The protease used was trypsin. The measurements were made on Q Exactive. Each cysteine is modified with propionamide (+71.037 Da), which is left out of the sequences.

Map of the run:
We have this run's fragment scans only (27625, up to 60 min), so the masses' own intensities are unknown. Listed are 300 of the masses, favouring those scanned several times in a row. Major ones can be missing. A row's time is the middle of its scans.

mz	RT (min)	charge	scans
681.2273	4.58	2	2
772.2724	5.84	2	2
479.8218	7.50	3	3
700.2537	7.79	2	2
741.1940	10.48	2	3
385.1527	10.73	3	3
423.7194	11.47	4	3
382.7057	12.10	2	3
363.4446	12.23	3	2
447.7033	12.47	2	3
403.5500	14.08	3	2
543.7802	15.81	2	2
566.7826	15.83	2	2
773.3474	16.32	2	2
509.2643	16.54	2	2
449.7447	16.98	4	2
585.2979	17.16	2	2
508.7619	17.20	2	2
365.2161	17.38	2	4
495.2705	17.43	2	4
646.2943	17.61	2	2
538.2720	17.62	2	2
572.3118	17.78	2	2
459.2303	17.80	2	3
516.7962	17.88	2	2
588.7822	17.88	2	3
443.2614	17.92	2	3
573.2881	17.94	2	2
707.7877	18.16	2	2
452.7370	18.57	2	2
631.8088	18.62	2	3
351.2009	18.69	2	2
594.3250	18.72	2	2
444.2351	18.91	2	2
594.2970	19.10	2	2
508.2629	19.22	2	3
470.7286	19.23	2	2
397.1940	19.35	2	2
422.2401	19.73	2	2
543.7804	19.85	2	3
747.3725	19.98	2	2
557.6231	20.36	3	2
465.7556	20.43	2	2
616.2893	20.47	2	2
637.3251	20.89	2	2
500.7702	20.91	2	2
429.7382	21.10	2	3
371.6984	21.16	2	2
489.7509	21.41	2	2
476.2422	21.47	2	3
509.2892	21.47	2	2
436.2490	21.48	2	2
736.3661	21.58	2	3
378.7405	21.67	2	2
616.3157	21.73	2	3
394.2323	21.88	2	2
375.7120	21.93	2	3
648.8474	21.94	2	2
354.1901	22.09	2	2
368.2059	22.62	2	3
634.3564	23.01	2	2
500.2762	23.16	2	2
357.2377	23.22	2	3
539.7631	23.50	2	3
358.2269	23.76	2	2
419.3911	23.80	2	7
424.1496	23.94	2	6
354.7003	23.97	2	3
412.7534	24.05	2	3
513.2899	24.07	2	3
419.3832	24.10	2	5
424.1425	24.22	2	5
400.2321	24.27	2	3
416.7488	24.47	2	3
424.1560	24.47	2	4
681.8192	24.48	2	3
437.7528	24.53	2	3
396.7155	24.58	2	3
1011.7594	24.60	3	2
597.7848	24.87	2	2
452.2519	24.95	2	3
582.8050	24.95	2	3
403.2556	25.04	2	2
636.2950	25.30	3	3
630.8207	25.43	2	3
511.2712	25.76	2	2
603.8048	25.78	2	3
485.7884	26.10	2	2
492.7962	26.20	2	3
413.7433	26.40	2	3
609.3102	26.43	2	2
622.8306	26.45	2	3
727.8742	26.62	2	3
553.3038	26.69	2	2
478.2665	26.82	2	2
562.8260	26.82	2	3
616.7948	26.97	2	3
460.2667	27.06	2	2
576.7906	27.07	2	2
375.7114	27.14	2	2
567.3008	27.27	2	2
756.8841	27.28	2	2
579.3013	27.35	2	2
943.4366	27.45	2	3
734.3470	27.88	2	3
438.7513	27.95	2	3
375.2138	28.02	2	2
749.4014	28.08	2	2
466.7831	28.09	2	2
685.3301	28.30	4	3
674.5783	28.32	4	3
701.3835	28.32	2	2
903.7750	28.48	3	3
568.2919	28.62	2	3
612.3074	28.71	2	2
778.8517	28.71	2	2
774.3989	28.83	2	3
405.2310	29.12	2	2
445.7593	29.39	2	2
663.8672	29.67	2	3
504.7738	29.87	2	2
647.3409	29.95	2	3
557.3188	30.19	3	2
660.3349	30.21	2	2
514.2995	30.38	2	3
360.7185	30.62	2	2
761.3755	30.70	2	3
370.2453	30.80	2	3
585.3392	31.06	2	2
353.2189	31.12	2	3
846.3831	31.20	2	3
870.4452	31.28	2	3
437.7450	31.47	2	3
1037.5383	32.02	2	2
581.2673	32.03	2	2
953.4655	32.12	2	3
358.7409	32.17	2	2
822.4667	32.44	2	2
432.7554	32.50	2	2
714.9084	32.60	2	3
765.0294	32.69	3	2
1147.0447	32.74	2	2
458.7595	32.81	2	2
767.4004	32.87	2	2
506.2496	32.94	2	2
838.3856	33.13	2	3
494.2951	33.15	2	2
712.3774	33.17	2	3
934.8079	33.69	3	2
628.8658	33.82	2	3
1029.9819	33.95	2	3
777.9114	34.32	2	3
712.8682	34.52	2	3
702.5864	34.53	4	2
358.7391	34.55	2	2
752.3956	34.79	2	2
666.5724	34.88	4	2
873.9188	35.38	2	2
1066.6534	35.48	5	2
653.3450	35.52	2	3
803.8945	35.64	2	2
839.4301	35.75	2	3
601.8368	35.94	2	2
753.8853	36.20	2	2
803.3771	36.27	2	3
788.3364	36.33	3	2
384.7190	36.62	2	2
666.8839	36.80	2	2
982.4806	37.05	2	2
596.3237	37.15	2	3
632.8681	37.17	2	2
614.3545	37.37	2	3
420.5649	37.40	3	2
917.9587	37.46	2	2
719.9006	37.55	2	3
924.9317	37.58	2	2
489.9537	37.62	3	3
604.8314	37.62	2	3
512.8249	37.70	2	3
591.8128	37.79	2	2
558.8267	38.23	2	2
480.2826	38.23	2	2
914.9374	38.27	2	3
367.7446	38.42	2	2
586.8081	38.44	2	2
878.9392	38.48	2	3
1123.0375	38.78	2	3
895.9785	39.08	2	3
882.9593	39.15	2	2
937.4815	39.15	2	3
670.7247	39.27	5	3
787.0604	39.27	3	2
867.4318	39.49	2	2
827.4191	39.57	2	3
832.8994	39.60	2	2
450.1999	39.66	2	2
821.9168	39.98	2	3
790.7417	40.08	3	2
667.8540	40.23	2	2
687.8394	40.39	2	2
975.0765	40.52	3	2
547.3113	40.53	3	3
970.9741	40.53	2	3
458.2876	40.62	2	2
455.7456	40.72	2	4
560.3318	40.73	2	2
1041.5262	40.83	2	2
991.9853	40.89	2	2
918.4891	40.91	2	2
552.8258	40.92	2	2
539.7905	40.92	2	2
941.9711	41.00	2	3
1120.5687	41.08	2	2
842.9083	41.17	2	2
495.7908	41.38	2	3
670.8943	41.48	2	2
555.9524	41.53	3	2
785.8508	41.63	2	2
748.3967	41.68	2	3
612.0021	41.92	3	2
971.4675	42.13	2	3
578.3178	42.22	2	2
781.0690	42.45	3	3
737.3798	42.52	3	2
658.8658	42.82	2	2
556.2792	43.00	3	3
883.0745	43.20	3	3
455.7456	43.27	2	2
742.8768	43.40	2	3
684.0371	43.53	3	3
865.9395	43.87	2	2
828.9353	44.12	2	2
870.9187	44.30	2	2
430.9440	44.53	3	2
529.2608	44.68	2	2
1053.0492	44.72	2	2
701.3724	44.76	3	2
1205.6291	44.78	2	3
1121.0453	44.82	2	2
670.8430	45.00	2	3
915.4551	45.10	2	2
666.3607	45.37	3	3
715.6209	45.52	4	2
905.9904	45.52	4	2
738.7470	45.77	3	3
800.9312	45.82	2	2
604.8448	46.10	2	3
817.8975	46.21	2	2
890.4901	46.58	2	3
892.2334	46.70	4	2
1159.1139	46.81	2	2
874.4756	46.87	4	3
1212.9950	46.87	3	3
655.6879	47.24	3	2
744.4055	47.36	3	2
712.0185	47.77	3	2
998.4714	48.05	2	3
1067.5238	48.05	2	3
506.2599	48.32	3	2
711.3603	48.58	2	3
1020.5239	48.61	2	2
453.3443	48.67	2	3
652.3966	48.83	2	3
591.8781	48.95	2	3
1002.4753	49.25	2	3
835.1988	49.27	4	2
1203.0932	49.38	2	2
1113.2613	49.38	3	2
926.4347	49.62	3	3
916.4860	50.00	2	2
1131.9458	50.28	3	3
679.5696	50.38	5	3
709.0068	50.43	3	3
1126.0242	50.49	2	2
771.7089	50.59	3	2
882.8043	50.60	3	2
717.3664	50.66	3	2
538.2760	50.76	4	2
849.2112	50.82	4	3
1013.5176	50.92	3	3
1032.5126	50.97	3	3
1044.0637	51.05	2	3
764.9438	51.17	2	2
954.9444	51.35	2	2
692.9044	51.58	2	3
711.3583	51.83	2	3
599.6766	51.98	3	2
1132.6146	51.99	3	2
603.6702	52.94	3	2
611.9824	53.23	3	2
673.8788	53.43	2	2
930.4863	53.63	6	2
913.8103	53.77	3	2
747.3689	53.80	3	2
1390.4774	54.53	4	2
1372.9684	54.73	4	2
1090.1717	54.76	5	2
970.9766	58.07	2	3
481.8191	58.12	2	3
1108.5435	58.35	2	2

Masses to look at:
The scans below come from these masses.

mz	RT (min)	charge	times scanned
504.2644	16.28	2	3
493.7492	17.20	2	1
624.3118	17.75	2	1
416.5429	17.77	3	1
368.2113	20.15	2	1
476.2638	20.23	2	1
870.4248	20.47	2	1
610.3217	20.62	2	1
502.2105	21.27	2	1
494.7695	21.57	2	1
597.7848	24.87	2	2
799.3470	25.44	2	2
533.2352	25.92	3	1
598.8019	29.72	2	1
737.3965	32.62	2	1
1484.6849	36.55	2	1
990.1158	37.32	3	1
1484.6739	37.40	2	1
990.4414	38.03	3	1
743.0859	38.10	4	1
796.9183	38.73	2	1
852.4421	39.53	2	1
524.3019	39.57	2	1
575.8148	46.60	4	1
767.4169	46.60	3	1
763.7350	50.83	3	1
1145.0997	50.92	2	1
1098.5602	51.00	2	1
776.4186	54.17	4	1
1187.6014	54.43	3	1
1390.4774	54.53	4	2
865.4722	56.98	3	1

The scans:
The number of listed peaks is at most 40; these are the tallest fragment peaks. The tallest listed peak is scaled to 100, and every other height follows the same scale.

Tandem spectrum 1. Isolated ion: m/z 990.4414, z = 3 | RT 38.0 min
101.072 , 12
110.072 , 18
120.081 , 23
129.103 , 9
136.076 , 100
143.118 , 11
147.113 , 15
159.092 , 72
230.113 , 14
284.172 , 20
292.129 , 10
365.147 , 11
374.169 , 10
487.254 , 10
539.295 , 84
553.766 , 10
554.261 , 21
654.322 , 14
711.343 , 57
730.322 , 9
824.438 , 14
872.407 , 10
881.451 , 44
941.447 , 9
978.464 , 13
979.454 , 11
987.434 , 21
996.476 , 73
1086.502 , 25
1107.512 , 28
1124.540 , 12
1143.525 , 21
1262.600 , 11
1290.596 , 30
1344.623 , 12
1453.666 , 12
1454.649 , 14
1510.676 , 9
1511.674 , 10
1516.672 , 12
Fragment annotation: y1 at 147.113, y2 at 284.172, y5 at 539.295, y6 at 654.322, y7 at 711.343, y9 at 881.451, b7 at 872.407, b8 at 987.434, y1-H2O at 129.103, y10-NH3 at 978.464, y11-NH3++ at 553.766, a2 at 143.118, int QY at 292.129, immonium Q at 101.072, immonium H at 110.072, immonium F at 120.081, immonium Y at 136.076, immonium W at 159.092
Likeliest peptide: LGWSQYHDTGFYGNGYQNGIGN(deam)GPTHK
Confidence: 90%

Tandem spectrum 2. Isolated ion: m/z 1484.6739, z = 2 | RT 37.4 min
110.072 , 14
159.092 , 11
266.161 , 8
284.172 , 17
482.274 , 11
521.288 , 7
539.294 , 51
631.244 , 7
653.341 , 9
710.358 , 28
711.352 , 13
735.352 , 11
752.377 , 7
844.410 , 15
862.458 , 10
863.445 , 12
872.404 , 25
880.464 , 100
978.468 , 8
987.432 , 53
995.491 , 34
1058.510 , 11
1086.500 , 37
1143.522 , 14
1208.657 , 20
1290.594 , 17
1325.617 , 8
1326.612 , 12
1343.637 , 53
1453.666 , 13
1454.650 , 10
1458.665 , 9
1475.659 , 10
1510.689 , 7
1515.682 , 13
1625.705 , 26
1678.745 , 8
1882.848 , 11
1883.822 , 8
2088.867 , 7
Against scan 1, this peptide measures about 0.97 Da lighter. The peaks in common include scan 1's b7, b8, y2 and y5. Shifted by that mass: scan 1's y6 to 653.341, y7 to 710.358, y9 to 880.464.
Fragment annotation: y2 at 284.172, y4 at 482.274, y5 at 539.294, y6 at 653.341, y7 at 710.358, y9 at 880.464, b6 at 735.352, b7 at 872.404, b8 at 987.432, b18 at 2088.867, y2-H2O at 266.161, y5-H2O at 521.288, y9-H2O at 862.458, y9-NH3 at 863.445, y13-NH3 at 1325.617, a7 at 844.410, parent-H2O++ at 1475.659, immonium H at 110.072, immonium W at 159.092, y13-NH3 M+1 at 1326.612
Likeliest peptide: LGWSQYHDTGFYGNGYQNGIGNGPTHK
Confidence: 90%

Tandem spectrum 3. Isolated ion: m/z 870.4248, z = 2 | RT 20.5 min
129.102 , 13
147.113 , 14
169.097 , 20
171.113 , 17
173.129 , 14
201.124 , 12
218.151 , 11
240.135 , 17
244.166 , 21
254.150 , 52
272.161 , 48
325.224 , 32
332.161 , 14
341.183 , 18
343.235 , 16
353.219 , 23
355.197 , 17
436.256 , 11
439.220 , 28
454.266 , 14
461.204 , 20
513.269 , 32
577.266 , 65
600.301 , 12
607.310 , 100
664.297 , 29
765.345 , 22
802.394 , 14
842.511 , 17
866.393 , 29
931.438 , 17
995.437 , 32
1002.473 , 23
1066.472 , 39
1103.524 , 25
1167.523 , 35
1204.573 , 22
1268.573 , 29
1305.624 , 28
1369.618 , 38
Fragment annotation: y1 at 147.113, y2 at 218.151, y5 at 577.266, y6 at 664.297, y7 at 765.345, y8 at 866.393, y9 at 995.437, y10 at 1066.472, y11 at 1167.523, y12 at 1268.573, y13 at 1369.618, b2 at 171.113, b3 at 272.161, y1-H2O at 129.102, y2-NH3 at 201.124, y5-CH4SO at 513.269, y6-CH4SO at 600.301, y8-CH4SO at 802.394, y9-CH4SO at 931.438, y10-CH4SO at 1002.473, y11-CH4SO at 1103.524, y12-CH4SO at 1204.573, y13-CH4SO at 1305.624, b3-H2O at 254.150, b4-H2O at 353.219, b5-H2O at 454.266, a3 at 244.166
Likeliest peptide: IGTVTTTAETTSPM(ox)DAK
Confidence: 99%

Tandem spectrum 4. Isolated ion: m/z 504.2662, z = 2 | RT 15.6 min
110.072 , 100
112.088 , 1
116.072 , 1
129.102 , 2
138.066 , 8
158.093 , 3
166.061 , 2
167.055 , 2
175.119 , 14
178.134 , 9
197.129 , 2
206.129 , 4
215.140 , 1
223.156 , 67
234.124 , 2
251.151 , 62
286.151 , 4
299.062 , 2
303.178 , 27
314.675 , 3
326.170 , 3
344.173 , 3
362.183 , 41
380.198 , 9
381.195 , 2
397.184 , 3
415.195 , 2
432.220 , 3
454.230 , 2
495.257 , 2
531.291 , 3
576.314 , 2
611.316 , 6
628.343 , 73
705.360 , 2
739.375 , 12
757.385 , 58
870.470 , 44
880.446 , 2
Fragment annotation: y1 at 175.119, y2 at 303.178, y3 at 432.220, y4 at 531.291, y5 at 628.343, y5++ at 314.675, y6 at 757.385, y7 at 870.470, b2 at 251.151, b3 at 380.198, b5 at 576.314, b6 at 705.360, y1-NH3 at 158.093, y2-NH3 at 286.151, y3-NH3 at 415.195, y5-NH3 at 611.316, y6-H2O at 739.375, b3-H2O at 362.183, a2 at 223.156, int PV at 197.129, int EPV at 326.170, int PVEQ at 454.230, immonium H at 110.072, immonium R-NH3 at 112.088
Likeliest peptide: HLEPVEQR
Confidence: 99%

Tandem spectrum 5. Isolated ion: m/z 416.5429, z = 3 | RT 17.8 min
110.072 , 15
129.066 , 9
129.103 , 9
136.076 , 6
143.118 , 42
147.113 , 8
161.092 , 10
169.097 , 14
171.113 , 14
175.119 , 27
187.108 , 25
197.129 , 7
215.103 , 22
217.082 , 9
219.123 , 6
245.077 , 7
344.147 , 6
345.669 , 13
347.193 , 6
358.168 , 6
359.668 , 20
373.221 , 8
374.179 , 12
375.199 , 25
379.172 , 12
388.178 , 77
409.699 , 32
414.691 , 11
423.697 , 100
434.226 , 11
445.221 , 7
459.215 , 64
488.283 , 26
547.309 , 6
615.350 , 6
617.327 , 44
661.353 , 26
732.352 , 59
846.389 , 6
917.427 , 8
Fragment annotation: y2 at 161.092, b2 at 129.066, b7++ at 359.668, b8++ at 388.178, b9 at 846.389, b9++ at 423.697, b10 at 917.427, b10++ at 459.215, b8-H2O++ at 379.172, b9-H2O++ at 414.691, int LG-CO at 143.118, int LG at 171.113, int DV-CO at 187.108, int DV at 215.103, immonium H at 110.072
Likeliest peptide: AGTHDVHGAALGAA
Confidence: 85%

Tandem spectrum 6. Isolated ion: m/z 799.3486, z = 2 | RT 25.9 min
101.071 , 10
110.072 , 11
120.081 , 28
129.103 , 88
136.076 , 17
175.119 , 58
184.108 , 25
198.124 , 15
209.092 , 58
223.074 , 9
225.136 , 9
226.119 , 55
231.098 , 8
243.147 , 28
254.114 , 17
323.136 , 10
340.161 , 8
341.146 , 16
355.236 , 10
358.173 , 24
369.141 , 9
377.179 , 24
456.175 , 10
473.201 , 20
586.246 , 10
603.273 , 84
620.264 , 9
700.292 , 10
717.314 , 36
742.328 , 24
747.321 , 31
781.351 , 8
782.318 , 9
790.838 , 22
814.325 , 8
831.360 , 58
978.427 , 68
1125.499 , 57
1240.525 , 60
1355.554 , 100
Fragment annotation: y1 at 175.119, y3 at 377.179, y5 at 603.273, y6 at 717.314, y7 at 831.360, y8 at 978.427, y9 at 1125.499, y10 at 1240.525, y11 at 1355.554, y12++ at 742.328, b2 at 243.147, b3 at 358.173, b4 at 473.201, b5 at 620.264, y5-NH3 at 586.246, y6-NH3 at 700.292, b2-H2O at 225.136, b2-NH3 at 226.119, b3-H2O at 340.161, b3-NH3 at 341.146, b4-NH3 at 456.175, parent-NH3++ at 790.838, immonium F at 120.081
Likeliest peptide: NKDDFFNNPESDR
Confidence: 99%

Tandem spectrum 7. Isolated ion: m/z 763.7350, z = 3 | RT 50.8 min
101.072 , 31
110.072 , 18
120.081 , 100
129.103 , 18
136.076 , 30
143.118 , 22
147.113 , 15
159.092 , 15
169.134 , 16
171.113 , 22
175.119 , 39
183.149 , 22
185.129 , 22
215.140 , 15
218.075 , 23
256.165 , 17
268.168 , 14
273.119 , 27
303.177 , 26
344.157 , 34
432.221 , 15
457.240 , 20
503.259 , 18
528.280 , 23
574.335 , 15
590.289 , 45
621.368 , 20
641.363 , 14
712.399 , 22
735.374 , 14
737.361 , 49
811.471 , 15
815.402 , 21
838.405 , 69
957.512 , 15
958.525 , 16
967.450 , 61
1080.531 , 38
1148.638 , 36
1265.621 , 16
Fragment annotation: y1 at 175.119, y2 at 303.177, y3 at 432.221, y4 at 503.259, y5 at 590.289, y6 at 737.361, y7 at 838.405, y8 at 967.450, y9 at 1080.531, y11 at 1265.621, b3 at 273.119, b4 at 344.157, b5 at 457.240, b6 at 528.280, b7 at 641.363, b8 at 712.399, b9 at 811.471, int AV-CO at 143.118, int AV at 171.113, int AL at 185.129, int ALA at 256.165, immonium Q at 101.072, immonium F at 120.081
Likeliest peptide: SGQALALAVVNGQLETFSAEQR
Confidence: 99%

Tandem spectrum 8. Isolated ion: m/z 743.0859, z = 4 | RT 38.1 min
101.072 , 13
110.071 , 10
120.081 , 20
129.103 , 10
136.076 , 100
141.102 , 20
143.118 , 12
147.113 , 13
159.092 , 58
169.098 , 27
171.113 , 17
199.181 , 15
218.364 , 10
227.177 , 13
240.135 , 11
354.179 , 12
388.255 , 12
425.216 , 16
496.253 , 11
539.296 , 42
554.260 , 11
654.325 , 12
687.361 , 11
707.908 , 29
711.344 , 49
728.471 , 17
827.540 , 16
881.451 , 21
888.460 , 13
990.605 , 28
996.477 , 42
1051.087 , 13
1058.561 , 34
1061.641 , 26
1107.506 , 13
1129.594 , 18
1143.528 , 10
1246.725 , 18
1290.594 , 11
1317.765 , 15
Same neutral mass as scan 1, in a different charge state and at about the same time. Recurring here: that scan's y1, y5, y6, y7 and y9.
Fragment annotation: y1 at 147.113, y5 at 539.296, y6 at 654.325, y7 at 711.344, y9 at 881.451, b2 at 171.113, y1-H2O at 129.103, a2 at 143.118, immonium Q at 101.072, immonium H at 110.071, immonium F at 120.081, immonium Y at 136.076, immonium W at 159.092
Likeliest peptide: LGWSQYHDTGFYGNGYQNGIGN(deam)GPTHK
Confidence: 60%

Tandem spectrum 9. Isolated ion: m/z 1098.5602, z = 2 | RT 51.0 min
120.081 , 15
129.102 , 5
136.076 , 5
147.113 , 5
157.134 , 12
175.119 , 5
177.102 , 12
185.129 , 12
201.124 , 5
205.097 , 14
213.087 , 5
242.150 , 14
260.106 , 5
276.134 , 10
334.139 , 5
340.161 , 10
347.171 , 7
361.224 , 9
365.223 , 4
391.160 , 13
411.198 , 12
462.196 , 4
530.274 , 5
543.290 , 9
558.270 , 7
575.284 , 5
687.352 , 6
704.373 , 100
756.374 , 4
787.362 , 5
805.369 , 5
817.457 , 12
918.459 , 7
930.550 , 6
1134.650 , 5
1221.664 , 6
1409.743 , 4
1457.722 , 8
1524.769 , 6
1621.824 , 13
Fragment annotation: y1 at 147.113, y3 at 365.223, y6 at 704.373, y7 at 817.457, y8 at 930.550, y11 at 1221.664, y13 at 1409.743, y14 at 1524.769, y15 at 1621.824, b2 at 185.129, b3 at 242.150, b6 at 575.284, b8 at 787.362, y1-H2O at 129.102, y6-NH3 at 687.352, a2 at 157.134, int GF-CO at 177.102, int GF at 205.097, int DP at 213.087, int GFA at 276.134, int FAD at 334.139, int PNQ at 340.161, int QAF at 347.171, int GFAD at 391.160, int PNQA at 411.198, int PNQAF at 558.270, immonium F at 120.081
Likeliest peptide: AIGFADPDSTSGFLIPNQAFK
Confidence: 99%

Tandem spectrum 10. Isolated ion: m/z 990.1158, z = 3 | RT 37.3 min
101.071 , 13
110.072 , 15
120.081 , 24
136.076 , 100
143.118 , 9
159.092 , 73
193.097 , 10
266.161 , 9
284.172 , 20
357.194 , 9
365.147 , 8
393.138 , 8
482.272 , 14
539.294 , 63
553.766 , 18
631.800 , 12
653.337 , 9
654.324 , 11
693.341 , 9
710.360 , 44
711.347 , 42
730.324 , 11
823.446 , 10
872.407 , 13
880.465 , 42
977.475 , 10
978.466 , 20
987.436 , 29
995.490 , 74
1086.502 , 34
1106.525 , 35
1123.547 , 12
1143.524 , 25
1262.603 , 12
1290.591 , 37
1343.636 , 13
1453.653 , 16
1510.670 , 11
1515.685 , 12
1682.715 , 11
The same neutral mass as scan 2, at another charge and at about the same time. Shared peaks include scan 2's b7, b8, y2, y4, y5, y6, y7 and y9.
Fragment annotation: y2 at 284.172, y4 at 482.272, y5 at 539.294, y6 at 653.337, y7 at 710.360, y8 at 823.446, y9 at 880.465, b3 at 357.194, b7 at 872.407, b8 at 987.436, y2-H2O at 266.161, y10-NH3 at 977.475, a2 at 143.118, immonium Q at 101.071, immonium H at 110.072, immonium F at 120.081, immonium Y at 136.076, immonium W at 159.092
Likeliest peptide: LGWSQYHDTGFYGNGYQNGIGNGPTHK
Confidence: 90%

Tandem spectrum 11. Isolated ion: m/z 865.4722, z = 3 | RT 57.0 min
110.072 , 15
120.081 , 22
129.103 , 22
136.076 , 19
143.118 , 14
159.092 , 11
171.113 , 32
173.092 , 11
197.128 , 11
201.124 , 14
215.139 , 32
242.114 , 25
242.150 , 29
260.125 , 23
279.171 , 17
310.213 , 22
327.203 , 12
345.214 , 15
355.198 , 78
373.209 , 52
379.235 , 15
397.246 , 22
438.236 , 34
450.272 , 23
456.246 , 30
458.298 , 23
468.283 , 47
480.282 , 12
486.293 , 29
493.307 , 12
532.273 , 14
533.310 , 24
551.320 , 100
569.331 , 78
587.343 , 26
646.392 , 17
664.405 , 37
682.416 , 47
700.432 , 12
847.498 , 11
Fragment annotation: y5 at 532.273, b2 at 171.113, b3 at 242.150, y1-H2O at 129.103, a2 at 143.118, immonium H at 110.072, immonium Y at 136.076
Likeliest peptide: VAALYDSLHPAMLQVLNLIAEQGK
Confidence: 55%

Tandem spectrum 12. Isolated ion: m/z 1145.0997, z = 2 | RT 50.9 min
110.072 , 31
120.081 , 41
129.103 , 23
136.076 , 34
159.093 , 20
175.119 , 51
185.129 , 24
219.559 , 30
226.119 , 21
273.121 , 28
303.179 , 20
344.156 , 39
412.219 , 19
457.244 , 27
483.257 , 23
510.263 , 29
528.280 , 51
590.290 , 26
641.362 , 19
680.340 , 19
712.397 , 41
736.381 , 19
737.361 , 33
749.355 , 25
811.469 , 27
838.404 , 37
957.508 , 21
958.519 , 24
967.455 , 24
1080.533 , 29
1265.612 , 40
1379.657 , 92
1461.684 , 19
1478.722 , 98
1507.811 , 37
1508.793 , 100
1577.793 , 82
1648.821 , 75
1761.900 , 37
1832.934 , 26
Same neutral mass as scan 7, in a different charge state and at about the same time. Recurring here: that scan's y1, y2, y5, y6, y7, y8, y9 and y11.
Fragment annotation: y1 at 175.119, y2 at 303.179, y5 at 590.290, y6 at 737.361, y7 at 838.404, y8 at 967.455, y9 at 1080.533, y11 at 1265.612, y12 at 1379.657, y13 at 1478.722, y14 at 1577.793, y15 at 1648.821, y16 at 1761.900, y17 at 1832.934, b3 at 273.121, b4 at 344.156, b5 at 457.244, b6 at 528.280, b7 at 641.362, b8 at 712.397, b9 at 811.469, y13-NH3 at 1461.684, b6-H2O at 510.263, int AL at 185.129, immonium F at 120.081
Likeliest peptide: SGQALALAVVNGQLETFSAEQR
Confidence: 99%

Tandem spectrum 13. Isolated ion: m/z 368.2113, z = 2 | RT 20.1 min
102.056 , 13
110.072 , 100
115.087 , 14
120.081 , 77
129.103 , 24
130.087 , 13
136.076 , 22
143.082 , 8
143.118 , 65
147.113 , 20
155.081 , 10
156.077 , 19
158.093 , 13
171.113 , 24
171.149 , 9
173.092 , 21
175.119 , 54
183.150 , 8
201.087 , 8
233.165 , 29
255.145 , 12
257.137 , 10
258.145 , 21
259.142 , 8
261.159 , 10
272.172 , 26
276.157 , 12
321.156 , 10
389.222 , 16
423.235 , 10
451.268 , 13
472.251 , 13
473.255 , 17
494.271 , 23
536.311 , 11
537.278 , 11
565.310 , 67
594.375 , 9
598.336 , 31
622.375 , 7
Fragment annotation: y1 at 175.119, y3 at 423.235, y4 at 494.271, y5 at 565.310, b2 at 171.113, y1-NH3 at 158.093, y2-NH3 at 259.142, a2 at 143.118, immonium F at 120.081
Likeliest peptide: AVAAFTR
Confidence: 75%

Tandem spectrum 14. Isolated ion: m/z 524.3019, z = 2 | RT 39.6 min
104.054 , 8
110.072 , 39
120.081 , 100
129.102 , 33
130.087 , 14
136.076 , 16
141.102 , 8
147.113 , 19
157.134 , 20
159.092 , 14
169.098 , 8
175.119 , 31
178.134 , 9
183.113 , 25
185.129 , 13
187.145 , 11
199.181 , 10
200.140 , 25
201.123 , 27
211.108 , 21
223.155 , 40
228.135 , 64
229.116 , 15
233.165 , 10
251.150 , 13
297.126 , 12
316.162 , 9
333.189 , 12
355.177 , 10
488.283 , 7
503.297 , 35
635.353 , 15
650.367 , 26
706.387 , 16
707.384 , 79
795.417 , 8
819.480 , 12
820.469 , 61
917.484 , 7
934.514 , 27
Fragment annotation: y1 at 175.119, y3 at 333.189, y5 at 503.297, y6 at 650.367, y7 at 707.384, y8 at 820.469, y9 at 934.514, b2 at 228.135, y3-NH3 at 316.162, y9-NH3 at 917.484, b2-NH3 at 211.108, a2 at 200.140, immonium F at 120.081
Likeliest peptide: INLGFGIGTR
Confidence: 99%

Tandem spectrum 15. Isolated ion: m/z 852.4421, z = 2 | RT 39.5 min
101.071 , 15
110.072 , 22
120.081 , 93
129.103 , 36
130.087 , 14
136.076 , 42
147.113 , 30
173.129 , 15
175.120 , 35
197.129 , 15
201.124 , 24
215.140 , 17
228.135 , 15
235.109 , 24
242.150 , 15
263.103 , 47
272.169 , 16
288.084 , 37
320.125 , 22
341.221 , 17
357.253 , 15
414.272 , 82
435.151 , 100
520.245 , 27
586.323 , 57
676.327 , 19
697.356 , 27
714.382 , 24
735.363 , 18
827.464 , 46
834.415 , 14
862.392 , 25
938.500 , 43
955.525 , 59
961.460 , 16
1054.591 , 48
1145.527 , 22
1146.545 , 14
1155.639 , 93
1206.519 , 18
Fragment annotation: y1 at 147.113, y3 at 357.253, y4 at 414.272, y6 at 586.323, y7 at 714.382, y8 at 827.464, y9 at 955.525, y10 at 1054.591, y11 at 1155.639, b2 at 263.103, b3 at 320.125, b4 at 435.151, y1-H2O at 129.103, y1-NH3 at 130.087, y7-NH3 at 697.356, y9-NH3 at 938.500, a2 at 235.109, int TV-CO at 173.129, int IT-H2O at 197.129, int TV at 201.124, int IT at 215.140, int VQ at 228.135, int QL at 242.150, int DGD at 288.084, int VQL at 341.221, immonium Q at 101.071, immonium F at 120.081
Likeliest peptide: FDGDITVQLQGDGPLK via the M+1 peak
Confidence: 99%

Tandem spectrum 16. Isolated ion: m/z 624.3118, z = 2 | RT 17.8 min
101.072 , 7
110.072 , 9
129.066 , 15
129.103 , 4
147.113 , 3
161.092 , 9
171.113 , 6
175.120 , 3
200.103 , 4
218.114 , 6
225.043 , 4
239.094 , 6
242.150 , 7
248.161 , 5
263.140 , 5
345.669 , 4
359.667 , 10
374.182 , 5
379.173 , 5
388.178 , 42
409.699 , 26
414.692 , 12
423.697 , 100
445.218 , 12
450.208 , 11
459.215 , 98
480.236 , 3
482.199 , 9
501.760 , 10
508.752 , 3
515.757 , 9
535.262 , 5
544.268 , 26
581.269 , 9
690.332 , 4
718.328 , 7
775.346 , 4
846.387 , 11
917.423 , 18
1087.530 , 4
Same neutral mass as scan 5, at another charge and at about the same time. The peaks in common include scan 5's b2, b7++, b8++, b9, b9++, b10, b10++ and y2.
Fragment annotation: y2 at 161.092, y3 at 218.114, b2 at 129.066, b5 at 482.199, b6 at 581.269, b7 at 718.328, b7++ at 359.667, b8 at 775.346, b8++ at 388.178, b9 at 846.387, b9++ at 423.697, b10 at 917.423, b10++ at 459.215, b11++ at 515.757, b12 at 1087.530, b12++ at 544.268, y3-H2O at 200.103, b8-H2O++ at 379.173, b9-H2O++ at 414.692, b10-H2O++ at 450.208, b12-H2O++ at 535.262, a2 at 101.072, a7 at 690.332, int LG at 171.113, int ALG at 242.150, immonium H at 110.072
Likeliest peptide: AGTHDVHGAALGAA
Confidence: 99%

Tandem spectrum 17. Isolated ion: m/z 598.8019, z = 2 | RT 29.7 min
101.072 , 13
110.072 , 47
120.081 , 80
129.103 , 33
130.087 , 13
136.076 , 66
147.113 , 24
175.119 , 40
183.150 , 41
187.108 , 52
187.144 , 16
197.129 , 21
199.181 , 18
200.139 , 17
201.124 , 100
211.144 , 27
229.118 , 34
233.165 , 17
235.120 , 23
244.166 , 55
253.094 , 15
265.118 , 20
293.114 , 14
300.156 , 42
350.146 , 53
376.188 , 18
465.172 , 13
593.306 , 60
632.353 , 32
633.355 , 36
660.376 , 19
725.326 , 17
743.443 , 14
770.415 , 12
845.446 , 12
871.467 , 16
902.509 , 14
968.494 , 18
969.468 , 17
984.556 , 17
Fragment annotation: y1 at 147.113, y2 at 244.166, y5 at 593.306, y8 at 968.494, b2 at 229.118, b3 at 376.188, y1-H2O at 129.103, y1-NH3 at 130.087, a2 at 201.124, int DPH at 350.146, int DPHD at 465.172, immonium H at 110.072, immonium F at 120.081
Likeliest peptide: DIFLDPHDPK
Confidence: 99%

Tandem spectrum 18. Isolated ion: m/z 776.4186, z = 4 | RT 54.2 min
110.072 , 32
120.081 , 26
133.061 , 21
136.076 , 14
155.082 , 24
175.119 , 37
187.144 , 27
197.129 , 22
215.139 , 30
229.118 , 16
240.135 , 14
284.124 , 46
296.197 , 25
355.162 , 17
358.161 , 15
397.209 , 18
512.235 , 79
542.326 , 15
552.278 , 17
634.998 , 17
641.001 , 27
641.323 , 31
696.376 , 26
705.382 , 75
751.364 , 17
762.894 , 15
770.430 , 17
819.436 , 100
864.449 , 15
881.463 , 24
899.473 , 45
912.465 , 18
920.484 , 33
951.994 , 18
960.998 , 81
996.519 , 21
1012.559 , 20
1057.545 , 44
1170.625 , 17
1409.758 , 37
Fragment annotation: y1 at 175.119, y4 at 552.278, y7 at 819.436, y8 at 920.484, y9 at 1057.545, y10 at 1170.625, y13 at 1409.758, y13++ at 705.382, y14++ at 762.894, y17++ at 912.465, y18++ at 960.998, y18+++ at 641.001, y19++ at 996.519, b2 at 215.139, b7 at 770.430, b8 at 899.473, b9 at 1012.559, y13-H2O++ at 696.376, y18-H2O++ at 951.994, b2-H2O at 197.129, b3-H2O at 296.197, b8-H2O at 881.463, a2 at 187.144, int PG at 155.082, int VE at 229.118, int PAA at 240.135, int PGE at 284.124, int APGE at 355.162, int EVE at 358.161, int PGEL at 397.209, int PGELD at 512.235, immonium H at 110.072, immonium Y at 136.076
Likeliest peptide: ITVVEVEEIVAPGELDPAAIHTPGIYVDR
Confidence: 99%

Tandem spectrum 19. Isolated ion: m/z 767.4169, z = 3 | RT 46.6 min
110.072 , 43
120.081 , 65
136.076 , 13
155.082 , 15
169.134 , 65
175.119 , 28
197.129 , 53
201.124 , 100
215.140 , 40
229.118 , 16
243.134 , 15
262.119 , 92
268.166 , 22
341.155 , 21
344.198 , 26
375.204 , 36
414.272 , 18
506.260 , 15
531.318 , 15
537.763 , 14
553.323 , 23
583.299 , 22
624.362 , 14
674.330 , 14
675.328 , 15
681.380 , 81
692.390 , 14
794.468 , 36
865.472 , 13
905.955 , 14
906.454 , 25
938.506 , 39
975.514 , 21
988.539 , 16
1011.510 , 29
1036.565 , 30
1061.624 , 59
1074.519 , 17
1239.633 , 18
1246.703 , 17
Fragment annotation: y1 at 175.119, y5 at 553.323, y6 at 624.362, y7 at 681.380, y8 at 794.468, y11 at 1061.624, y11++ at 531.318, y13 at 1246.703, y14++ at 692.390, y20++ at 1036.565, b2 at 229.118, b11 at 1239.633, b19++ at 938.506, b17-H2O++ at 865.472, a2 at 201.124, int PG at 155.082, int PV-CO at 169.134, int PV at 197.129, int IT at 215.140, int PGL at 268.166, int PVF at 344.198, immonium H at 110.072, immonium F at 120.081
Likeliest peptide: DIPVFMITHGQPGLLGAGAHLR
Confidence: 90%

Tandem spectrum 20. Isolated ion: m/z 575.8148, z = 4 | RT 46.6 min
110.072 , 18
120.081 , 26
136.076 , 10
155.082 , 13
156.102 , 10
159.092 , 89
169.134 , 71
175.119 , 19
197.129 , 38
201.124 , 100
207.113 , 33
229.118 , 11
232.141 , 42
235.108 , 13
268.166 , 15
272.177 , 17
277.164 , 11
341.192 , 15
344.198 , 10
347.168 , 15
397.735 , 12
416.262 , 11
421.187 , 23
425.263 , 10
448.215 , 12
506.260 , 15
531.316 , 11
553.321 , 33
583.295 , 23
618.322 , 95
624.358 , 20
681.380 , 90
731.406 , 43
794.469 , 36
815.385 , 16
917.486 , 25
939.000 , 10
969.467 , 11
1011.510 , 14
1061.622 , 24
Same neutral mass as scan 19, in a different charge state and at about the same time. The peaks in common include scan 19's b2, y1, y5, y6, y7, y8, y11 and y11++.
Fragment annotation: y1 at 175.119, y3 at 425.263, y5 at 553.321, y5++ at 277.164, y6 at 624.358, y7 at 681.380, y7++ at 341.192, y8 at 794.469, y8++ at 397.735, y11 at 1061.622, y11++ at 531.316, b2 at 229.118, b8 at 917.486, a2 at 201.124, int PG at 155.082, int PV-CO at 169.134, int PV at 197.129, int PGL at 268.166, int PVF at 344.198, immonium H at 110.072, immonium F at 120.081
Likeliest peptide: DIPVFMITHGQPGLLGAGAHLR
Confidence: 90%

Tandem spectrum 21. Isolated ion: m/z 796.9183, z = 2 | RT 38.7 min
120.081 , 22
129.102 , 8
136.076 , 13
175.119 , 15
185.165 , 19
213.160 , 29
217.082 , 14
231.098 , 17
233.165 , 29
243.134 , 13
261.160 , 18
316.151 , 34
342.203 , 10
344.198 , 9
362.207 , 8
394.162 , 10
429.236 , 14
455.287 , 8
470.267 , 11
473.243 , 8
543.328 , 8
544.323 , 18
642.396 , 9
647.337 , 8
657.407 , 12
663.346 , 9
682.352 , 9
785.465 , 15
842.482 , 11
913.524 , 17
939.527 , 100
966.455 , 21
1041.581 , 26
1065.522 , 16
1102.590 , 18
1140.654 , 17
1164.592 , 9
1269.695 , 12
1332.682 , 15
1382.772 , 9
Fragment annotation: y7 at 647.337, y10 at 966.455, y11 at 1065.522, y12 at 1164.592, b2 at 217.082, b3 at 316.151, b4 at 429.236, y1-H2O at 129.102, immonium F at 120.081
Likeliest peptide: TDVIVVGFDGTADGVK
Confidence: 90%

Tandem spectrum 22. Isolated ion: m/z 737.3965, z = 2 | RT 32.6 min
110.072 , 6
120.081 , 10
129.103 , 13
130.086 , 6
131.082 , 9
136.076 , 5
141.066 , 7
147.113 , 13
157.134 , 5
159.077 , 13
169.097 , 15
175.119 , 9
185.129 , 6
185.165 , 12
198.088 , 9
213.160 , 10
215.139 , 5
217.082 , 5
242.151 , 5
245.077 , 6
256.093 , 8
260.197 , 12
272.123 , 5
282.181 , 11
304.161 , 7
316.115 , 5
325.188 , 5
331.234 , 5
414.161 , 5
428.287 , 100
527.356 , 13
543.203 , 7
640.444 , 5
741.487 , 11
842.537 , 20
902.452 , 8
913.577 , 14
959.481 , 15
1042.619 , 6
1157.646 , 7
Fragment annotation: y1 at 147.113, y2 at 260.197, y3 at 331.234, y4 at 428.287, y5 at 527.356, y6 at 640.444, y7 at 741.487, y8 at 842.537, y9 at 913.577, y10 at 1042.619, y11 at 1157.646, b2 at 159.077, y1-H2O at 129.103, y1-NH3 at 130.086, b2-H2O at 141.066, b3-H2O at 198.088, b5-H2O at 414.161, b6-H2O at 543.203, a2 at 131.082, int AI-CO at 157.134, int PA at 169.097, int AI at 185.129, int LV-CO at 185.165, int LV at 213.160, int TL at 215.139, int TD at 217.082, int DE at 245.077, int PAI at 282.181, int DEA at 316.115
Likeliest peptide: ASGTDEATTLVPAIK
Confidence: 99%

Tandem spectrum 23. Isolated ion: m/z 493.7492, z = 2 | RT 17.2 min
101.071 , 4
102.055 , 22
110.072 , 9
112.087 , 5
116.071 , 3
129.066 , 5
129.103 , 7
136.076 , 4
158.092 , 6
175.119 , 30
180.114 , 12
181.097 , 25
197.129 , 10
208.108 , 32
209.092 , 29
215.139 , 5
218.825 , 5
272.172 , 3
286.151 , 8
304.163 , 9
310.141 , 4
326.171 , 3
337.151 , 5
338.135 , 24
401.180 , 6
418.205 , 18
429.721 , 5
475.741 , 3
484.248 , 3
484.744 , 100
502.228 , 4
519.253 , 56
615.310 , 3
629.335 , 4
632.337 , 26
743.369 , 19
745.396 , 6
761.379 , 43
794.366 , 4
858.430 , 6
Fragment annotation: y1 at 175.119, y2 at 304.163, y3 at 418.205, y4 at 519.253, y5 at 632.337, y6 at 761.379, y7 at 858.430, y7++ at 429.721, y1-NH3 at 158.092, y2-H2O at 286.151, y3-NH3 at 401.180, y4-NH3 at 502.228, y5-NH3 at 615.310, y6-H2O at 743.369, b2-H2O at 208.108, b2-NH3 at 209.092, b3-H2O at 337.151, b3-NH3 at 338.135, b7-H2O at 794.366, a1 at 101.071, parent-H2O++ at 484.744, int LT-H2O at 197.129, int LT at 215.139, immonium E at 102.055, immonium R-NH3 at 112.087
Likeliest peptide: QPELTNER
Confidence: 99%

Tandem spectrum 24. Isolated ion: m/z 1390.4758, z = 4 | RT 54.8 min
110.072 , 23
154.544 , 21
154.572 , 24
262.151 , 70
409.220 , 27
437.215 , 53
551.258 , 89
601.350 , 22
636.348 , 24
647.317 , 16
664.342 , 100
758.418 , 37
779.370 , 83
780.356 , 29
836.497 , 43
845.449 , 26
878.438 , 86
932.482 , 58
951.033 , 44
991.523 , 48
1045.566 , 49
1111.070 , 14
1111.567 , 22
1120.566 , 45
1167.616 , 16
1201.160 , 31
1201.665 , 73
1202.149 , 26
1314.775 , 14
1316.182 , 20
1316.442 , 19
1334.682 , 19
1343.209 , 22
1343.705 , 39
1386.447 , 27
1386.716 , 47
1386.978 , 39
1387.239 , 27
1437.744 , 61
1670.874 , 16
Fragment annotation: no ion series assigned
Likeliest peptide: unknown

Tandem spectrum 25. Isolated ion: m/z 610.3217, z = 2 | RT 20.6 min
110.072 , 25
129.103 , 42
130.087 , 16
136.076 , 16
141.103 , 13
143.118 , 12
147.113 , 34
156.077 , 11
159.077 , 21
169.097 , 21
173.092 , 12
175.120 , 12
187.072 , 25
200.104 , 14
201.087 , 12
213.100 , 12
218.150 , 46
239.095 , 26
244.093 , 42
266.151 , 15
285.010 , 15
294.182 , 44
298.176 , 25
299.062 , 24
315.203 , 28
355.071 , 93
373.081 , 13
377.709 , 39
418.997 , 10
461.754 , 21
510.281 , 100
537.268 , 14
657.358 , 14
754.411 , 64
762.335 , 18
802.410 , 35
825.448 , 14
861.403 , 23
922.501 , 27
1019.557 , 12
Fragment annotation: y1 at 147.113, y2 at 218.150, y6 at 657.358, y7 at 754.411, y7++ at 377.709, y8 at 825.448, y9 at 922.501, y9++ at 461.754, y10 at 1019.557, y10++ at 510.281, b2 at 201.087, y1-H2O at 129.103, y1-NH3 at 130.087, a2 at 173.092, int PPA at 266.151, int PPQVD at 537.268
Likeliest peptide: AEPPAPPQVDAK
Confidence: 99%

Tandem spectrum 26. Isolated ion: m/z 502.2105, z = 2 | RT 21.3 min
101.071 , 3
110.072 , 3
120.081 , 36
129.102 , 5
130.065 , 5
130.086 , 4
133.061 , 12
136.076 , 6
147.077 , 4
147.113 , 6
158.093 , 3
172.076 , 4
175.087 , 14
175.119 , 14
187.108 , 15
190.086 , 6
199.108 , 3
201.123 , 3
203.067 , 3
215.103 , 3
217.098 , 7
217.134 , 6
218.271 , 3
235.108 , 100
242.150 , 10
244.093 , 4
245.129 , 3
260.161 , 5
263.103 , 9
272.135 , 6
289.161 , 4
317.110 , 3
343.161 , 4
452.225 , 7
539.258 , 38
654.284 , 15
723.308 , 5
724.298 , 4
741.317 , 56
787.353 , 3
Fragment annotation: y1 at 175.119, y2 at 289.161, y3 at 452.225, y4 at 539.258, y5 at 654.284, y6 at 741.317, b2 at 263.103, y1-NH3 at 158.093, y2-NH3 at 272.135, y6-H2O at 723.308, a2 at 235.108, int SD at 203.067, immonium F at 120.081, immonium Y at 136.076
Likeliest peptide: DFSDSYNR
Confidence: 99%

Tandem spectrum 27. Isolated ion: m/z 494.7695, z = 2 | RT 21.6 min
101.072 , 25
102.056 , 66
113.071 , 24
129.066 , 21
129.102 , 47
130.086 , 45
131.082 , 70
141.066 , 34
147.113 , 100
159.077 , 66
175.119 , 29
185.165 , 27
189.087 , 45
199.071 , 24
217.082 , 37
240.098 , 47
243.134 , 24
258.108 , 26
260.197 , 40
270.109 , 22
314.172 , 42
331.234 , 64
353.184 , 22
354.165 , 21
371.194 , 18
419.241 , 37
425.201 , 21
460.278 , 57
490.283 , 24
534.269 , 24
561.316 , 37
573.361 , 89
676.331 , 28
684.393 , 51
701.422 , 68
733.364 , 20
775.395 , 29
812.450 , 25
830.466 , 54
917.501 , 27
Fragment annotation: y1 at 147.113, y2 at 260.197, y3 at 331.234, y4 at 460.278, y5 at 573.361, y6 at 701.422, y7 at 830.466, y8 at 917.501, b2 at 159.077, y1-H2O at 129.102, y1-NH3 at 130.086, y6-NH3 at 684.393, y7-H2O at 812.450, b2-H2O at 141.066, b3-H2O at 270.109, a2 at 131.082, int SE-CO at 189.087, int SE-H2O at 199.071, int SE at 217.082, int LE at 243.134, int LEA at 314.172, int EQL-H2O at 353.184, int EQL at 371.194, immonium Q at 101.072, immonium E at 102.056
Likeliest peptide: ASEQLEAIK
Confidence: 99%
Looks chimeric with: EGAGDAAPFR, 2+, precursor 495.73. Ions: y1 at 175.119, b3 at 258.108, y3 at 419.241, y5 at 561.316, y7 at 733.364

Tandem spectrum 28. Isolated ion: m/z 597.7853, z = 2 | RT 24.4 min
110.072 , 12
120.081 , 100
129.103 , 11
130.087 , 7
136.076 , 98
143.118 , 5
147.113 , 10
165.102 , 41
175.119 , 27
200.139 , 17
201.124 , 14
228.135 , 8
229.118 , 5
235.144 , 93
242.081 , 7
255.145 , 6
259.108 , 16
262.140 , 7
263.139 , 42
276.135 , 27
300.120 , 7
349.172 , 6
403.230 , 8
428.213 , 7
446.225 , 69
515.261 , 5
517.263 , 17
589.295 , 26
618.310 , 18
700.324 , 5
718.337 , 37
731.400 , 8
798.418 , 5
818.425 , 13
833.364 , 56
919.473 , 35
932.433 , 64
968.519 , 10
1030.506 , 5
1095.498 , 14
Fragment annotation: y1 at 175.119, y3 at 403.230, y5 at 589.295, y6 at 718.337, y7 at 833.364, y8 at 932.433, y9 at 1095.498, b2 at 263.139, y6-H2O at 700.324, a2 at 235.144, int ID-CO at 201.124, int ID at 229.118, immonium Y at 136.076
Likeliest peptide: VYVDEGEIDR
Confidence: 99%
Looks chimeric with: FQTSLTAPSDK, 2+, precursor 597.80. Ions: y1 at 147.113, y2 at 262.140, b2 at 276.135, y3 at 349.172, y4 at 446.225, y5 at 517.263, y6 at 618.310, y8 at 818.425, y9 at 919.473

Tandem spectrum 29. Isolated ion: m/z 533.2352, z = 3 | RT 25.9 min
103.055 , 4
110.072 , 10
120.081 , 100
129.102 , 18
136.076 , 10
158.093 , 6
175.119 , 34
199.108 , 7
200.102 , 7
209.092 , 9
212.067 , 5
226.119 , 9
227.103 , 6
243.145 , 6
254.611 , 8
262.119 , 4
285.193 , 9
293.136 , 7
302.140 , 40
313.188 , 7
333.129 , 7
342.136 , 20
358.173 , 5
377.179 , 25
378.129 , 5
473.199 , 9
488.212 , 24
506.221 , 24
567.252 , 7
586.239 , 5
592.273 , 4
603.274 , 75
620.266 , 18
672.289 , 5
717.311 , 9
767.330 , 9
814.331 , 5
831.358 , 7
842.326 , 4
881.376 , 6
Same neutral mass as scan 6, in a different charge state and at about the same time. Shared peaks include scan 6's b3, b4, b5, y1, y3, y5, y6 and y7.
Fragment annotation: y1 at 175.119, y3 at 377.179, y4 at 506.221, y5 at 603.274, y5++ at 302.140, y6 at 717.311, y7 at 831.358, b2 at 243.145, b3 at 358.173, b4 at 473.199, b5 at 620.266, b6 at 767.330, b7 at 881.376, y1-NH3 at 158.093, y4-H2O at 488.212, y5-H2O++ at 293.136, y7-NH3 at 814.331, b2-NH3 at 226.119, a5 at 592.273, int PE-CO at 199.108, int PE-H2O at 209.092, int PE at 227.103, int FN at 262.119, int DDF at 378.129, immonium F at 120.081
Likeliest peptide: NKDDFFNNPESDR
Confidence: 99%

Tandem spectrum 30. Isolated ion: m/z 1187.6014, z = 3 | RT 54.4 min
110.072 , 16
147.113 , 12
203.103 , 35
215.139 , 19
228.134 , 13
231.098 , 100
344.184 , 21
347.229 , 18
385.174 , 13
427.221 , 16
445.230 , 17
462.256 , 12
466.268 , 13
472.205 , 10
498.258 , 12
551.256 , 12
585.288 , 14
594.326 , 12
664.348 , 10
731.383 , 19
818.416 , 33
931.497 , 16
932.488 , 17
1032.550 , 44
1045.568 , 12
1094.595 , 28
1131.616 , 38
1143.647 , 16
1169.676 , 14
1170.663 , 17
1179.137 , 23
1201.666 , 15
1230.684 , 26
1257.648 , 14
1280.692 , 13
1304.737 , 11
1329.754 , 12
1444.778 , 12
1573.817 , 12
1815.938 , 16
Fragment annotation: y1 at 147.113, y4 at 466.268, y5 at 594.326, y6 at 731.383, y7 at 818.416, y8 at 931.497, y9 at 1032.550, y10 at 1131.616, y11 at 1230.684, y12 at 1329.754, y13 at 1444.778, y14 at 1573.817, y16 at 1815.938, b2 at 231.098, b3 at 344.184, b4 at 445.230, b4-H2O at 427.221, b5-H2O at 498.258, a2 at 203.103, int IT at 215.139, int IN at 228.134, int NIED at 472.205, immonium H at 110.072
Likeliest peptide: TEITANTSDINIEDLINQEDVVVTLSHQGYVK via the M+2 peak
Confidence: 60%
Competing matches: TEITANTSDIN(deam)IEDLINQEDVVVTLSHQGYVK via the M+1 peak [25%]; TEITAN(deam)TSDINIEDLINQEDVVVTLSHQGYVK via the M+1 peak [5%]
A deamidated peptide is hard to tell from a heavier isotope of the unmodified one.

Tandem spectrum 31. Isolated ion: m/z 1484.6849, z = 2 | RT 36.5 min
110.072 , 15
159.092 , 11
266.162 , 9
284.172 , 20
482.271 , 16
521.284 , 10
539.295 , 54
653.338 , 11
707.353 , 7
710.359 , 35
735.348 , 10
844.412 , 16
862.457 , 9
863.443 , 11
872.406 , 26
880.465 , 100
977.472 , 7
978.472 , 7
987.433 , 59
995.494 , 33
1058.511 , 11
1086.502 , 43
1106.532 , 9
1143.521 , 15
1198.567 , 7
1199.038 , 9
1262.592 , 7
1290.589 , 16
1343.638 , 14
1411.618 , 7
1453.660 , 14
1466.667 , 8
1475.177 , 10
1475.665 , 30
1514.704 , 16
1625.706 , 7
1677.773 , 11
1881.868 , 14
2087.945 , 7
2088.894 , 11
The same precursor as scan 2. The peaks in common include scan 2's b8, b18, y2, y4, y5, y6, y7 and y9.
Fragment annotation: y2 at 284.172, y4 at 482.271, y5 at 539.295, y6 at 653.338, y7 at 710.359, y9 at 880.465, y22++ at 1199.038, b6 at 735.348, b7 at 872.406, b8 at 987.433, b18 at 2088.894, b26++ at 1411.618, y2-H2O at 266.162, y5-H2O at 521.284, y9-H2O at 862.457, y9-NH3 at 863.443, a6 at 707.353, a7 at 844.412, parent-H2O++ at 1475.665, immonium H at 110.072, immonium W at 159.092
Likeliest peptide: LGWSQYHDTGFYGNGYQNGIGNGPTHK
Confidence: 90%

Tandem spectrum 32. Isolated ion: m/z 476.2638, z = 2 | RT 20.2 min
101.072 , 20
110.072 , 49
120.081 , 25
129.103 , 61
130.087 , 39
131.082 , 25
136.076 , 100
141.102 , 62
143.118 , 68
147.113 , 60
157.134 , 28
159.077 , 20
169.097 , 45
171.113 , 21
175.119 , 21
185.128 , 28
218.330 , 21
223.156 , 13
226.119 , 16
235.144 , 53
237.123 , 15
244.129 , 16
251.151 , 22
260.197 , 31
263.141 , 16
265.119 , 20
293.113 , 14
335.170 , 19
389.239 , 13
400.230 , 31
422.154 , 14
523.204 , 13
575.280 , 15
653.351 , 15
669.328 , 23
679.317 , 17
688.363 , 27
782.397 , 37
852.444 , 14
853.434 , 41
Fragment annotation: y1 at 147.113, y3 at 389.239, y5 at 653.351, y7 at 852.444, b2 at 171.113, y1-H2O at 129.103, y1-NH3 at 130.087, a2 at 143.118, immonium Q at 101.072, immonium Y at 136.076
Likeliest peptide: VAQYTIEK
Confidence: 98%

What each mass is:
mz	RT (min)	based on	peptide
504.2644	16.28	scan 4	HLEPVEQR
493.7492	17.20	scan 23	QPELTNER
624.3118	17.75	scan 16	AGTHDVHGAALGAA
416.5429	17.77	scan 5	AGTHDVHGAALGAA
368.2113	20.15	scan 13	AVAAFTR (uncertain)
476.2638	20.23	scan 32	VAQYTIEK
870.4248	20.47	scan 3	IGTVTTTAETTSPM(ox)DAK
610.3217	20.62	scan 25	AEPPAPPQVDAK
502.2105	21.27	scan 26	DFSDSYNR
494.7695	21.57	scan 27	ASEQLEAIK
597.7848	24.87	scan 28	VYVDEGEIDR
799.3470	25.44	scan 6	NKDDFFNNPESDR
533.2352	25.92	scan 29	NKDDFFNNPESDR
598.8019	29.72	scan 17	DIFLDPHDPK
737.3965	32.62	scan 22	ASGTDEATTLVPAIK
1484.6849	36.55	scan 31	LGWSQYHDTGFYGNGYQNGIGNGPTHK
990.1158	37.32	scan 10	LGWSQYHDTGFYGNGYQNGIGNGPTHK
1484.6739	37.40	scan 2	LGWSQYHDTGFYGNGYQNGIGNGPTHK
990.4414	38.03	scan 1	LGWSQYHDTGFYGNGYQNGIGN(deam)GPTHK
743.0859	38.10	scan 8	LGWSQYHDTGFYGNGYQNGIGN(deam)GPTHK (uncertain)
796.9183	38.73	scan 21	TDVIVVGFDGTADGVK
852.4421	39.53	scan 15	FDGDITVQLQGDGPLK via the M+1 peak
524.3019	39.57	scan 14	INLGFGIGTR
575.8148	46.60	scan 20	DIPVFMITHGQPGLLGAGAHLR
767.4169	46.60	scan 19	DIPVFMITHGQPGLLGAGAHLR
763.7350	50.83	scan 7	SGQALALAVVNGQLETFSAEQR
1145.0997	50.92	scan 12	SGQALALAVVNGQLETFSAEQR
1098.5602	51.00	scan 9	AIGFADPDSTSGFLIPNQAFK
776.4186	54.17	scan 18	ITVVEVEEIVAPGELDPAAIHTPGIYVDR
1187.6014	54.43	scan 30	TEITANTSDINIEDLINQEDVVVTLSHQGYVK via the M+2 peak (uncertain)
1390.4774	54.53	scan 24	unassigned
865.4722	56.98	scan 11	VAALYDSLHPAMLQVLNLIAEQGK (uncertain)